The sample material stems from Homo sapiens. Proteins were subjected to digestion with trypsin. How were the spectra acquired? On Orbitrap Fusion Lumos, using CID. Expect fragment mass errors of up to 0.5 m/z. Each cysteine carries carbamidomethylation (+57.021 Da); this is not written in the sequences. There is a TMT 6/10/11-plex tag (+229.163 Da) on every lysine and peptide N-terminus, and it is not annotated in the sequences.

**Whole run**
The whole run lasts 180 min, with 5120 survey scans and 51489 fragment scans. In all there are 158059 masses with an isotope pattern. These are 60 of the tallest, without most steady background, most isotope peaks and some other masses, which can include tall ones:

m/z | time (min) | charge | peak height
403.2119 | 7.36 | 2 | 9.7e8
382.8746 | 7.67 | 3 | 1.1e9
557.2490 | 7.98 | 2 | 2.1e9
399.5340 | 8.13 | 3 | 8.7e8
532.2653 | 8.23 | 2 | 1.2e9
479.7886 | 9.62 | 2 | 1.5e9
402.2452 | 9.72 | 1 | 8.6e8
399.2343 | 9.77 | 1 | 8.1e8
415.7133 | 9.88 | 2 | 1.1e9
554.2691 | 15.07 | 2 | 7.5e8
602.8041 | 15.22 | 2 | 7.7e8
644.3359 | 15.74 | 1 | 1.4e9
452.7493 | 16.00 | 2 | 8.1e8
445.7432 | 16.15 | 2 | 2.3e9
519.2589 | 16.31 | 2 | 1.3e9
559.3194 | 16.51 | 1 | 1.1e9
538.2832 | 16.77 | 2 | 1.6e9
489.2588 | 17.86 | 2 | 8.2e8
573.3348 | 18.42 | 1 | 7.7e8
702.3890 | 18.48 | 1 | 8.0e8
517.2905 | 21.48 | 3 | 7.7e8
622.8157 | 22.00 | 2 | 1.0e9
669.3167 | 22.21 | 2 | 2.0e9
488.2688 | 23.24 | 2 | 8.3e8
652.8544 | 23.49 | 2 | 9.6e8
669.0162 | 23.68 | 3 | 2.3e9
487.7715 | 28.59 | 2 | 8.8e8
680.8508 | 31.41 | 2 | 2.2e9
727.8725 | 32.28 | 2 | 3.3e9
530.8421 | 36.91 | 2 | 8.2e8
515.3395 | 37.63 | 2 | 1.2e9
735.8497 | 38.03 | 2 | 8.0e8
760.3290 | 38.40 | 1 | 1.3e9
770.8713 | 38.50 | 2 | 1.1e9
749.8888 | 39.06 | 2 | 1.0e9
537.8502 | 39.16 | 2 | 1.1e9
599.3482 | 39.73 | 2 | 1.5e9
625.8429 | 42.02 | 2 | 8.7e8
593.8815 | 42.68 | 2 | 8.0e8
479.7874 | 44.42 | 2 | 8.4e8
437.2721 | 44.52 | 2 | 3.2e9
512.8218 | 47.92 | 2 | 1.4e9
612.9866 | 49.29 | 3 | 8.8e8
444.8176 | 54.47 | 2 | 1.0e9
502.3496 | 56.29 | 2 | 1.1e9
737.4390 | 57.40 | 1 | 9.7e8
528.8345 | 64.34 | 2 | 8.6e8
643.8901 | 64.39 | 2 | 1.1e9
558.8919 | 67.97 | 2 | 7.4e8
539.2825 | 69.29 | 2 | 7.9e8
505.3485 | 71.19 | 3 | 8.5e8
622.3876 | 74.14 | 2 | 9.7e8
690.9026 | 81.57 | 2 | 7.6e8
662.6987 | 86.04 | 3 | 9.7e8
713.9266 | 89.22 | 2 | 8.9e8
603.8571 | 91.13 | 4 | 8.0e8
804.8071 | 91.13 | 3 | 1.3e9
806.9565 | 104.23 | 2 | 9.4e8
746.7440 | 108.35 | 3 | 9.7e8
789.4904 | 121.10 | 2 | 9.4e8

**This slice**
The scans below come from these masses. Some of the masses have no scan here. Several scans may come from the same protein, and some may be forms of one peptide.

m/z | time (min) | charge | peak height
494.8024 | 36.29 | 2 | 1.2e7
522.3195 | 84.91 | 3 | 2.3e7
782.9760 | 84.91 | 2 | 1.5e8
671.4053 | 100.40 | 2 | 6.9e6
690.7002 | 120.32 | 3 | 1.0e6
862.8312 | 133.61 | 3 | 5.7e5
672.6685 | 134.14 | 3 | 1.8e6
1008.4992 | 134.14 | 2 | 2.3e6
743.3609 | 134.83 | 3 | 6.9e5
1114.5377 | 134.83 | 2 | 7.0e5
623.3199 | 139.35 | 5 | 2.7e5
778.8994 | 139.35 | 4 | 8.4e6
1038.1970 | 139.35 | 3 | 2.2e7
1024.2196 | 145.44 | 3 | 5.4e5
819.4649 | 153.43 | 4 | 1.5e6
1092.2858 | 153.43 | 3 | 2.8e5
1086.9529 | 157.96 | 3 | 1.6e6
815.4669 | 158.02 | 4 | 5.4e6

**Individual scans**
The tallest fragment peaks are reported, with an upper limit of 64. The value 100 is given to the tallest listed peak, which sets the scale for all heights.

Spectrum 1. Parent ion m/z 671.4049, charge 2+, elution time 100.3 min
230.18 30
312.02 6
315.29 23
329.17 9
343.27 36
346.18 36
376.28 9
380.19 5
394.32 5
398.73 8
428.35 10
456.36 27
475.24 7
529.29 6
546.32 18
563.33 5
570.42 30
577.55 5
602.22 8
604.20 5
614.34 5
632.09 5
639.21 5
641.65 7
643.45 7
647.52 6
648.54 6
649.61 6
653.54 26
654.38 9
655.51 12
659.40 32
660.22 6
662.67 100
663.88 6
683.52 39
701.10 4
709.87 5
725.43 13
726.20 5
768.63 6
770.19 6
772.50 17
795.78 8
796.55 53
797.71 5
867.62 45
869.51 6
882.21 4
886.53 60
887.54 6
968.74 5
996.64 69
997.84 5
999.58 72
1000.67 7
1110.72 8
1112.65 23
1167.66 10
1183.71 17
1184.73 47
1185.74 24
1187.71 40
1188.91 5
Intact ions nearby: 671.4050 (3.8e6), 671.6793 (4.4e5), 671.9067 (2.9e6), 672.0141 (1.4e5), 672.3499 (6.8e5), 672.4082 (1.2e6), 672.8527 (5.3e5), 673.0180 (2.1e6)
Top candidate: LINLLAENGR (0.99)
From: ATP synthase peripheral stalk subunit OSCP, mitochondrial (ATP5PO, P48047)
Assigned peaks: 662.67 p-H2O 2+; 999.58 y9; 996.64 b7; 886.53 y8; 796.55 b5; 867.62 b6; 683.52 b4; 343.27 b1; 346.18 y3; 659.40 y6; 570.42 b3; 456.36 b2; 315.29 a1; 546.32 y5; 772.50 y7; 655.51 a4; 1167.66 b9; 428.35 a2; 329.17 y3-NH3; 1110.72 b8; 475.24 y4; 1000.67 y9 M+1; 660.22 y6 M+1; 887.54 y8 M+1; 768.63 a5; 869.51 y8-NH3; 529.29 y5-NH3; 997.84 b7 M+1; 797.71 b5 M+1; 968.74 a7

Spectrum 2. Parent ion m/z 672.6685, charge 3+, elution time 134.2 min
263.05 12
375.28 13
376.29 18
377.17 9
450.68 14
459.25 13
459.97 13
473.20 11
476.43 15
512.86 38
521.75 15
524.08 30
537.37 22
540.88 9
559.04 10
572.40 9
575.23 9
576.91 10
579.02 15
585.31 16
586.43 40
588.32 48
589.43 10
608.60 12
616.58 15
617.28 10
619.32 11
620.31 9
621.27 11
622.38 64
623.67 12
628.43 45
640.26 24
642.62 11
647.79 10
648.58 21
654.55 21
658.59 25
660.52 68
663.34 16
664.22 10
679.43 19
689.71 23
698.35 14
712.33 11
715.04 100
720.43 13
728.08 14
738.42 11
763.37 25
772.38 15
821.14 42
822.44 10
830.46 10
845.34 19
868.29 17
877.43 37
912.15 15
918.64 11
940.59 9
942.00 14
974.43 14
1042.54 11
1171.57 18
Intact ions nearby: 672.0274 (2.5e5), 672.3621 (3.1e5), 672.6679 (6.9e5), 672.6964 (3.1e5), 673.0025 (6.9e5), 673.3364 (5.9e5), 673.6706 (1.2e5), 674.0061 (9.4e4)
Top candidate: VWGNVGTVEWADPIED (0.90)
From: Heterogeneous nuclear ribonucleoprotein Q (SYNCRIP, O60506)
Assigned peaks: 715.04 b11 2+; 588.32 y5; 821.14 b13 2+; 586.43 b9 2+; 512.86 b8-H2O 2+; 877.43 b14 2+; 679.43 b10 2+; 845.34 y7; 376.29 y3; 1171.57 b9; 772.38 b12 2+; 521.75 b8 2+; 942.00 b15 2+; 974.43 y8; 263.05 y2; 473.20 y4; 1042.54 b8; 589.43 y5 M+1; 572.40 b3

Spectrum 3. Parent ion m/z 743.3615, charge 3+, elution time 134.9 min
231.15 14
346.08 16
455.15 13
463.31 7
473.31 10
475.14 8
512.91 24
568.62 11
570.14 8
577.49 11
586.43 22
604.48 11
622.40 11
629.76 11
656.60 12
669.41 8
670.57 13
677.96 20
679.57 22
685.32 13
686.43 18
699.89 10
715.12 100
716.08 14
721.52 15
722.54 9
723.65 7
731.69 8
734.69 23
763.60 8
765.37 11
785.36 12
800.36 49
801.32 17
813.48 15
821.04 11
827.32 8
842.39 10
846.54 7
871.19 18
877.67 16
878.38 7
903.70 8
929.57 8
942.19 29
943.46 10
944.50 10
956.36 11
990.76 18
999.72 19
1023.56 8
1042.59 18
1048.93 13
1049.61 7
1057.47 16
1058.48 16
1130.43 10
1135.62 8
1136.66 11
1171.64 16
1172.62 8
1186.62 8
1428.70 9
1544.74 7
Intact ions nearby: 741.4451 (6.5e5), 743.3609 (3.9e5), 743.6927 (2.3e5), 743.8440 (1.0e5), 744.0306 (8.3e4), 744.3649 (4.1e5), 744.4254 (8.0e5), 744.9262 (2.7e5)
Relative to scan 2, this peptide measures about 212.08 Da heavier. Recurring here: that scan's b8, b9, b9 2+, b10 2+, b11 2+, b13 2+, b14 2+ and b15 2+. Shifted by that mass: scan 2's y2 to 475.14 (y4 here), y4 to 685.32 (y6 here), y5 to 800.36 (y7 here), y7 to 1057.47 (y9 here), y8 to 1186.62 (y10 here).
Top candidate: VWGNVGTVEWADPIEDPD (0.99)
From: Heterogeneous nuclear ribonucleoprotein Q (SYNCRIP, O60506)
Assigned peaks: 715.12 b11 2+; 800.36 y7; 942.19 b15 2+; 586.43 b9 2+; 679.57 b10 2+; 999.72 b16 2+; 686.43 b4; 1042.59 b8; 801.32 y7 M+1; 877.67 b14 2+; 1171.64 b9; 346.08 y3; 1057.47 y9; 231.15 y2; 685.32 y6; 670.57 b10-H2O 2+; 785.36 b5; 577.49 b9-H2O 2+; 821.04 b13 2+; 943.46 b7; 842.39 b6; 1428.70 b11; 763.60 b12-H2O 2+; 475.14 y4; 570.14 y5-H2O; 669.41 b4-NH3; 1186.62 y10; 1172.62 b9 M+1

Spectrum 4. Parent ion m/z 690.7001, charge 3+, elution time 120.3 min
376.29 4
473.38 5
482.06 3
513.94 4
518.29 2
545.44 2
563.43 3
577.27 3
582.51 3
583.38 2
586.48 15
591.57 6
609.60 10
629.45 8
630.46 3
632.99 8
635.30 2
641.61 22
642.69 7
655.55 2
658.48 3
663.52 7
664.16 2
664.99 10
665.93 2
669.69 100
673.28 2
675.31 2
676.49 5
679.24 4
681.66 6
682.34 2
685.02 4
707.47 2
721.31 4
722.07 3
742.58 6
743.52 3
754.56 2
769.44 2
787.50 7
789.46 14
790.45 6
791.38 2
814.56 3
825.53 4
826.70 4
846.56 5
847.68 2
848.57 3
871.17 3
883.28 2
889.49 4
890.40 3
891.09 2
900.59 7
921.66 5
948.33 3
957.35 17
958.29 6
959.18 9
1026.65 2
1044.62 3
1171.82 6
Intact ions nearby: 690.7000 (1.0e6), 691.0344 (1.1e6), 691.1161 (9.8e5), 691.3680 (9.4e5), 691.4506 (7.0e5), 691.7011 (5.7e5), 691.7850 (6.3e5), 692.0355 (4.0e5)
Top candidate: WFPEGPTHM[Oxidation]LPLLMR (0.99)
From: Proteasome activator complex subunit 4 (PSME4, Q14997)
Assigned peaks: 641.61 y11 2+; 789.46 b4; 664.99 b9 2+; 629.45 y5; 742.58 y6; 790.45 b4 M+1; 846.56 b5; 889.49 y7; 1044.62 b7; 630.46 y5 M+1; 563.43 b2; 890.40 y7 M+1; 743.52 y6 M+1; 847.68 b5 M+1; 754.56 y13 2+

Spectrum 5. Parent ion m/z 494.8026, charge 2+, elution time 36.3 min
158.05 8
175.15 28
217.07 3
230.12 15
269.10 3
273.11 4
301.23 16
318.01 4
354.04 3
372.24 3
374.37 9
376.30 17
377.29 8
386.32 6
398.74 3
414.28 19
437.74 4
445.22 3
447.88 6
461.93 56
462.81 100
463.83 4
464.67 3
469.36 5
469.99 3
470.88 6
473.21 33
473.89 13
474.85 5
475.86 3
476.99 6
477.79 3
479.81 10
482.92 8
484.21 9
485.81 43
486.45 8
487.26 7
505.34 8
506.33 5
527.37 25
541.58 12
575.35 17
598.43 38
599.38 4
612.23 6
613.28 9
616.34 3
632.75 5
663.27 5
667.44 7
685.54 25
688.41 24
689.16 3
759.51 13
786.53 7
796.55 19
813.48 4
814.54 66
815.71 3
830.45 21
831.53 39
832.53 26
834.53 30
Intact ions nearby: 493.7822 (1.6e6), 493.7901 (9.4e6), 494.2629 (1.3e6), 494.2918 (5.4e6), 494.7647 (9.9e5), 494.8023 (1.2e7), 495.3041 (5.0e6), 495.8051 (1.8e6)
Top candidate: AILASER (0.90)
From: Major centromere autoantigen B (CENPB, P07199)
Assigned peaks: 814.54 b6; 485.81 p-H2O 2+; 598.43 b4; 175.15 y1; 527.37 b3; 685.54 b5; 688.41 y6; 796.55 b6-H2O; 414.28 b2; 575.35 y5; 301.23 b1; 158.05 y1-NH3; 667.44 b5-H2O; 786.53 a6; 386.32 a2; 599.38 b4 M+1; 445.22 y4-NH3; 815.71 b6 M+1

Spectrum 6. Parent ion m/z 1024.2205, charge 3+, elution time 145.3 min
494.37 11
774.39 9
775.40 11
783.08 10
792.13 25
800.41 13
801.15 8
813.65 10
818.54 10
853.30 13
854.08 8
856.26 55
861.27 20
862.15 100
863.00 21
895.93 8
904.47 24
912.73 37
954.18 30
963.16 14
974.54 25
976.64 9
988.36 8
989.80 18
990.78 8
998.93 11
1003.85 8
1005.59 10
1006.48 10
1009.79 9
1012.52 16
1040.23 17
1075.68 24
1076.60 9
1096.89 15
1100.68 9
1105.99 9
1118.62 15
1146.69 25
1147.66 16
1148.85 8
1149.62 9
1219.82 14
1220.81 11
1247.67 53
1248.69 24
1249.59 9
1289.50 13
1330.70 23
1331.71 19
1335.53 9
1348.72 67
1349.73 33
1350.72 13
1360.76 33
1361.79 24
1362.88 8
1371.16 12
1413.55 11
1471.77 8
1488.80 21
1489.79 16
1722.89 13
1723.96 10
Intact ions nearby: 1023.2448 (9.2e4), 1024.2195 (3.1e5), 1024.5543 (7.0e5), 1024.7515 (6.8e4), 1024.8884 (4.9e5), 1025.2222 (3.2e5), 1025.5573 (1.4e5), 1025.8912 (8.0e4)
Top candidate: TYPALETLTEPHQLTATLSCVIGVAR (0.99)
From: Proteasome activator complex subunit 4 (PSME4, Q14997)
Assigned peaks: 862.15 y16 2+; 1348.72 b10; 856.26 b13 2+; 1247.67 y12; 912.73 b14 2+; 1349.73 b10 M+1; 1360.76 y13; 954.18 b15-H2O 2+; 1146.69 y11; 974.54 y9; 792.13 b12 2+; 1361.79 y13 M+1; 1248.69 y12 M+1; 1075.68 y10; 904.47 b6; 1330.70 b10-H2O; 1488.80 y14; 1331.71 b10-H2O M+1; 1040.23 b17-H2O 2+; 1147.66 y11 M+1; 1489.79 y14 M+1; 1118.62 b8; 963.16 b15 2+; 1722.89 y16; 1289.50 y24 2+; 1371.16 y25 2+; 998.93 b16 2+; 494.37 b2; 775.40 b5; 1413.55 b24 2+; 813.65 y15 2+; 1005.59 b7; 1723.96 y16 M+1; 774.39 y7; 1335.53 b22 2+; 1076.60 y10 M+1; 1105.99 b18 2+; 1100.68 b8-H2O; 1471.77 y14-NH3

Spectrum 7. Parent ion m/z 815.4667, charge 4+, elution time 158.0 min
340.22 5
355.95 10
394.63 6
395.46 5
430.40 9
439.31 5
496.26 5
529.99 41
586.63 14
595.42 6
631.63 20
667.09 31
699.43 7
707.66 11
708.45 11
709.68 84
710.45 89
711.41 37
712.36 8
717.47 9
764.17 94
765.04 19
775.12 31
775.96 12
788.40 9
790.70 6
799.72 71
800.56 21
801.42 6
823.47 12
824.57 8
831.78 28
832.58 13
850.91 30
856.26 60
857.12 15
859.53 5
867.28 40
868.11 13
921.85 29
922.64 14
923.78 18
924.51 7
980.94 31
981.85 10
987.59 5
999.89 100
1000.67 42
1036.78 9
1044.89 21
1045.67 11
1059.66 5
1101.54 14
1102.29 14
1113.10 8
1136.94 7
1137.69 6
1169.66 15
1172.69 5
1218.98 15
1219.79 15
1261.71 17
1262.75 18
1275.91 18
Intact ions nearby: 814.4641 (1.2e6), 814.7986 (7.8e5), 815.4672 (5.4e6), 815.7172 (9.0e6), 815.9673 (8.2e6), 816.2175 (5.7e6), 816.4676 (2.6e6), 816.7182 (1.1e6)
Top candidate: TGSLEAAQALQNLALMRPELVIPPVLER (0.99)
From: Proteasome activator complex subunit 4 (PSME4, Q14997)
Assigned peaks: 999.89 b17 2+; 764.17 b13 2+; 710.45 y6; 709.68 y12 2+; 799.72 b14 2+; 856.26 b15 2+; 529.99 b9 2+; 867.28 y15 2+; 711.41 y6 M+1; 775.12 y13 2+; 980.94 y17 2+; 921.85 b16 2+; 831.78 y14 2+; 1044.89 y18 2+; 631.63 y11 2+; 1262.75 y23-H2O 2+; 923.78 y16 2+; 1261.71 y11; 1218.98 b21 2+; 1101.54 y19 2+; 823.47 y7; 355.95 y6 2+; 430.40 b7 2+; 788.40 b6; 717.47 b5; 824.57 y7 M+1; 1113.10 b19 2+; 699.43 b5-H2O; 1136.94 y20 2+; 595.42 y5-H2O; 790.70 b14-H2O 2+; 987.59 b8; 859.53 b7

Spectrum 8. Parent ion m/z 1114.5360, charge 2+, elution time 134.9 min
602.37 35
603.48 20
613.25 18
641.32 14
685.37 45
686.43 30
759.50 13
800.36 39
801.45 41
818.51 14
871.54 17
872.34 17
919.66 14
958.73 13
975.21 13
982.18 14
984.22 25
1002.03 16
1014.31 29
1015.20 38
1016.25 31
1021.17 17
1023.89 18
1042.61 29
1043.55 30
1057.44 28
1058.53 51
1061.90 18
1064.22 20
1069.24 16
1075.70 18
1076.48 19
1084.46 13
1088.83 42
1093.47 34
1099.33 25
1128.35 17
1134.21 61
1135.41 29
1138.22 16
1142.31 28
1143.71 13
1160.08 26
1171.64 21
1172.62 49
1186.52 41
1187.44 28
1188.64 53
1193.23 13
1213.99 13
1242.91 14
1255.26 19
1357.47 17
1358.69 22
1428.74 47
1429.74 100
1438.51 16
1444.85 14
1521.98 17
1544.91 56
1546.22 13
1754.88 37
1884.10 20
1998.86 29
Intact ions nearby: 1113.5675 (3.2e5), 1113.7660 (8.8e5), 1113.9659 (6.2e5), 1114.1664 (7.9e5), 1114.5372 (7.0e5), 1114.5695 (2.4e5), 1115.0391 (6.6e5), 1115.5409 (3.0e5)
Top candidate: VWGNVGTVEWADPIEDPD (0.35) or none of these (0.65)
From: Heterogeneous nuclear ribonucleoprotein Q (SYNCRIP, O60506), if the peptide is right
Assigned peaks: 1428.74 b11; 685.37 y6; 1186.52 y10; 800.36 y7; 686.43 b4; 1042.61 b8; 1187.44 y10 M+1; 1057.44 y9; 1171.64 b9; 871.54 y8; 1143.71 a9

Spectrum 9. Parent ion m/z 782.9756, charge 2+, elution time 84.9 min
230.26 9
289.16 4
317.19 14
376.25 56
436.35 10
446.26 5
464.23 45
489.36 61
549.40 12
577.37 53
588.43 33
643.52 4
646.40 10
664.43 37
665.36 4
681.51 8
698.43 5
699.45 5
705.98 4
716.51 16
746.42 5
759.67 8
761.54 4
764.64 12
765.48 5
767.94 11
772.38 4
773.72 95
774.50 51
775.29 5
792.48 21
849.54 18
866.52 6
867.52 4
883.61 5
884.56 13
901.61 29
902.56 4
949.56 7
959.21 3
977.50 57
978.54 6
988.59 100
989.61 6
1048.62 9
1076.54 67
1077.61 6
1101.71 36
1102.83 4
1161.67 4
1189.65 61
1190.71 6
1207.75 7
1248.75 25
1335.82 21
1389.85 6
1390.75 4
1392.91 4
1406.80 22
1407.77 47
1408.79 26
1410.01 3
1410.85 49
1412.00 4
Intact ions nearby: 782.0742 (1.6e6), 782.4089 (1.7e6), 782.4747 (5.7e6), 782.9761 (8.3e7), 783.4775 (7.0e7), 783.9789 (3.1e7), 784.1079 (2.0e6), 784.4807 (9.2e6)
Top candidate: SFLSQGQVLK (0.99)
From: ATP synthase peripheral stalk subunit OSCP, mitochondrial (ATP5PO, P48047)
Assigned peaks: 988.59 y7; 1076.54 b8; 489.36 y2; 1189.65 b9; 977.50 b7; 376.25 y1; 577.37 b3; 464.23 b2; 664.43 b4; 1101.71 y8; 588.43 y3; 901.61 y6; 1248.75 y9; 792.48 b5; 849.54 b6; 716.51 y4; 317.19 b1; 884.56 y6-NH3; 549.40 a3; 436.35 a2; 646.40 b4-H2O; 1048.62 a8; 949.56 a7; 1077.61 b8 M+1; 978.54 b7 M+1; 1190.71 b9 M+1; 989.61 y7 M+1; 699.45 y4-NH3; 446.26 b2-H2O; 883.61 y6-H2O; 698.43 y4-H2O; 1161.67 a9; 902.56 y6 M+1; 1102.83 y8 M+1; 289.16 a1; 665.36 b4 M+1

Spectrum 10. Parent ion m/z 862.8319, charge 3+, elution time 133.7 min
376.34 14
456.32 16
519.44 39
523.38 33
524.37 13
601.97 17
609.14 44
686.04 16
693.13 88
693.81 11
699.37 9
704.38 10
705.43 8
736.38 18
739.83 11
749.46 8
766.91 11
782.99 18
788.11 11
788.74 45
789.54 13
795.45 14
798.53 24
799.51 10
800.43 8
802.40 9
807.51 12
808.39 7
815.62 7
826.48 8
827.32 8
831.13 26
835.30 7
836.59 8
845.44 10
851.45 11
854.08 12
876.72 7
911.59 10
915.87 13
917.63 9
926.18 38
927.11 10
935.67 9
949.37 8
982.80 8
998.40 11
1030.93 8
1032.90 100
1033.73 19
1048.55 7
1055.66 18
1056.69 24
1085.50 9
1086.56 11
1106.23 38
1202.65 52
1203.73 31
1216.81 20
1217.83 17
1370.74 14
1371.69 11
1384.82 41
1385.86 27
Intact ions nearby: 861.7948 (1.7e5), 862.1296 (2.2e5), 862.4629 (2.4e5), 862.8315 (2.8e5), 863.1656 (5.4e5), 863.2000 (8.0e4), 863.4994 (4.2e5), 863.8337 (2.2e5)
Top candidate: AGQNVVLSGFPAPALQANVFK (0.99)
From: BRD4-interacting chromatin-remodeling complex-associated protein (BICRA, Q9NZM4)
Assigned peaks: 1032.90 b19 2+; 693.13 y11 2+; 1202.65 b10; 609.14 y9 2+; 1384.82 y11; 926.18 b17 2+; 1106.23 b20 2+; 523.38 y2; 1203.73 b10 M+1; 1385.86 y11 M+1; 798.53 b6; 1216.81 y9; 736.38 y4; 1055.66 b9; 1217.83 y9 M+1; 601.97 b10 2+; 686.04 b12 2+; 1370.74 b12; 376.34 y1; 795.45 y13 2+; 524.37 y2 M+1; 807.51 y5; 1371.69 b12 M+1; 766.91 y12 2+; 799.51 b6 M+1; 911.59 b7; 935.67 y6 or y16-H2O 2+; 699.37 b5; 826.48 b15 2+; 808.39 y5 M+1; 1048.55 y7

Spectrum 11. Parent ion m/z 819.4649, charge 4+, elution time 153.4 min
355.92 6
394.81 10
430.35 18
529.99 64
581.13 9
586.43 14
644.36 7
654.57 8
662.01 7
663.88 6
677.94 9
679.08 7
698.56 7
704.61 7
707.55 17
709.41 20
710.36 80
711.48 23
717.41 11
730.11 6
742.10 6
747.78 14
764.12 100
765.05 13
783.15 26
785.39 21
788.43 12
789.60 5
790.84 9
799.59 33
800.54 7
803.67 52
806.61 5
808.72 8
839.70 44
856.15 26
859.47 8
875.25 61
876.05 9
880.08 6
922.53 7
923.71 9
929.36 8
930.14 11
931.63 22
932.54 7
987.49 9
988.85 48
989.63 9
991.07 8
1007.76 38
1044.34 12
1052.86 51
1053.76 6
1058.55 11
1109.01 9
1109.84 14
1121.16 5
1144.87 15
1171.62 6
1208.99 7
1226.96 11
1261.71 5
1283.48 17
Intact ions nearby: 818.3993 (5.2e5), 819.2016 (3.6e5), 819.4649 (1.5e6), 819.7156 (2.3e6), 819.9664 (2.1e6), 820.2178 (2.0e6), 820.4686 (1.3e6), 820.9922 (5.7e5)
Compared with scan 7, this peptide measures about 15.99 Da heavier. Shared peaks include that scan's b8, b9 2+, b14 2+, b15 2+, y6, y6 2+, y11 and y12 2+. Shifted by that mass, divided by the ion's charge: scan 7's b16 2+ to 929.36, b17 2+ to 1007.76, b21 2+ to 1226.96, y13 2+ to 783.15, y14 2+ to 839.70.
Top candidate: TGSLEAAQALQNLALM[Oxidation]RPELVIPPVLER (0.99)
From: Proteasome activator complex subunit 4 (PSME4, Q14997)
Assigned peaks: 710.36 y6; 529.99 b9 2+; 875.25 y15 2+; 1052.86 y18 2+; 988.85 y17 2+; 839.70 y14 2+; 1007.76 b17 2+; 799.59 b14 2+; 783.15 y13 2+; 856.15 b15 2+; 711.48 y6 M+1; 931.63 y16 2+; 709.41 y12 2+; 430.35 b7 2+; 1283.48 b22 2+; 707.55 b12 2+; 1144.87 y20 2+; 586.43 b10 2+; 788.43 b6; 717.41 b5; 1058.55 b9; 1226.96 b21 2+; 1109.01 y19 2+; 987.49 b8; 929.36 b16 2+; 859.47 b7; 922.53 y8; 1208.99 y21 2+; 1171.62 b10; 355.92 y6 2+; 789.60 b6 M+1; 1261.71 y11

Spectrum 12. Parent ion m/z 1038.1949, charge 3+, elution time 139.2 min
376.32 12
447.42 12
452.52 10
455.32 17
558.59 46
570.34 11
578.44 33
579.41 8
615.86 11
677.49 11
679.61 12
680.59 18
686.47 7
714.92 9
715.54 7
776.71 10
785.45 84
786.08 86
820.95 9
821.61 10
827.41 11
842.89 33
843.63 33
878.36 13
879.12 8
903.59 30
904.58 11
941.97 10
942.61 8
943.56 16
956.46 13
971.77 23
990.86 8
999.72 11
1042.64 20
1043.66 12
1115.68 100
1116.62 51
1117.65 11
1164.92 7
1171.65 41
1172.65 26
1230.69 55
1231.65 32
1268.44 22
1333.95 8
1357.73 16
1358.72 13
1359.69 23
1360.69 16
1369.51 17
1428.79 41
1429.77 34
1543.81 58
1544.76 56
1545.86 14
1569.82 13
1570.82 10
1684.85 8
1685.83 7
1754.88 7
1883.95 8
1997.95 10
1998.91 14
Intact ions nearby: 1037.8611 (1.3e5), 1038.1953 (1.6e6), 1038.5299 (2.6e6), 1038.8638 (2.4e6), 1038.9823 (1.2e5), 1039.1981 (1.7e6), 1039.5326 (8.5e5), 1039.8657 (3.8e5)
Relative to scan 3, the neutral mass is about 884.50 Da heavier. Recurring here: scan 3's b8, b9, b10 2+, b11, b11 2+, b13 2+, b15 2+ and b16 2+. Shifted by that mass: scan 3's y2 to 1115.68 (y8 here), y3 to 1230.69 (y9 here), y4 to 1359.69 (y10 here), y6 to 1569.82 (y12 here), y7 to 1684.85 (y13 here).
Top candidate: VWGNVGTVEWADPIEDPDPEVMAK (0.99)
From: Heterogeneous nuclear ribonucleoprotein Q (SYNCRIP, O60506)
Assigned peaks: 1115.68 y8; 785.45 y12 2+ or b5; 1543.81 b12; 1544.76 b12 M+1; 1230.69 y9; 1116.62 y8 M+1; 558.59 y8 2+; 1428.79 b11; 1171.65 b9; 1429.77 b11 M+1; 578.44 y3; 842.89 y13 2+; 1231.65 y9 M+1; 903.59 y6; 1172.65 b9 M+1; 1359.69 y10; 971.77 y15 2+; 1268.44 b21 2+; 1042.64 b8; 680.59 y10 2+; 1369.51 b23 2+; 943.56 b7; 1357.73 b10; 1360.69 y10 M+1; 1998.91 b16 M+1; 1358.72 b10 M+1; 878.36 y14 2+; 1569.82 y12; 1043.66 b8 M+1; 447.42 y2; 679.61 b10 2+; 376.32 y1; 904.58 y6 M+1; 677.49 y4; 999.72 b16 2+; 615.86 y9 2+; 1570.82 y12 M+1; 452.52 y6 2+; 941.97 b15 2+; 1997.95 b16; 714.92 b11 2+; 820.95 b13 2+; 579.41 y3 M+1; 1333.95 b22 2+; 1684.85 y13; 1164.92 y19 2+; 686.47 b4; 1685.83 y13 M+1

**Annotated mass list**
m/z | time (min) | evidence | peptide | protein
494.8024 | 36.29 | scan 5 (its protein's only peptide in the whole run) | AILASER | CENPB (rests on one peptide)
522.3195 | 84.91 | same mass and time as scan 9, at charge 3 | SFLSQGQVLK | ATP5PO
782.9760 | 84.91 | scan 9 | SFLSQGQVLK | ATP5PO
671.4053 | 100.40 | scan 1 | LINLLAENGR | ATP5PO
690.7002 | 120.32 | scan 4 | WFPEGPTHM[Oxidation]LPLLMR | PSME4
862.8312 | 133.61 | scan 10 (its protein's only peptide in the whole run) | AGQNVVLSGFPAPALQANVFK | BICRA (rests on one peptide)
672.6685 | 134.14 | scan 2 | VWGNVGTVEWADPIED | SYNCRIP
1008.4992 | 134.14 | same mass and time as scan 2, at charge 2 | VWGNVGTVEWADPIED | SYNCRIP
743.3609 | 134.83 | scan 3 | VWGNVGTVEWADPIEDPD | SYNCRIP
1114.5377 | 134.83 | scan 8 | VWGNVGTVEWADPIEDPD (only a guess) | SYNCRIP, if the peptide is right
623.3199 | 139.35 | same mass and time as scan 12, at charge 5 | VWGNVGTVEWADPIEDPDPEVMAK | SYNCRIP
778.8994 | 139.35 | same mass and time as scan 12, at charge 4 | VWGNVGTVEWADPIEDPDPEVMAK | SYNCRIP
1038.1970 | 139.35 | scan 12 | VWGNVGTVEWADPIEDPDPEVMAK | SYNCRIP
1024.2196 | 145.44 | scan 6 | TYPALETLTEPHQLTATLSCVIGVAR | PSME4
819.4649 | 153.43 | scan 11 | TGSLEAAQALQNLALM[Oxidation]RPELVIPPVLER | PSME4
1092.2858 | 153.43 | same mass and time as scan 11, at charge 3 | TGSLEAAQALQNLALM[Oxidation]RPELVIPPVLER | PSME4
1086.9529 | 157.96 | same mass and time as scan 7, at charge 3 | TGSLEAAQALQNLALMRPELVIPPVLER | PSME4
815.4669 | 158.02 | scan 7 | TGSLEAAQALQNLALMRPELVIPPVLER | PSME4

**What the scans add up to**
- Scans 1 and 9: 2 peptides of ATP synthase peripheral stalk subunit OSCP, mitochondrial (ATP5PO, P48047). These scans cover residues 108-117 and 163-172 of its 213 residues.
- Scans 2, 3 and 12: 3 peptides of Heterogeneous nuclear ribonucleoprotein Q (SYNCRIP, O60506). These scans cover residues 313-336 of its 623 residues. Scan 8 may belong here too.
- Scans 4, 6, 7 and 11: 3 peptides of Proteasome activator complex subunit 4 (PSME4, Q14997). These scans cover residues 412-465 and 473-487 of its 1843 residues.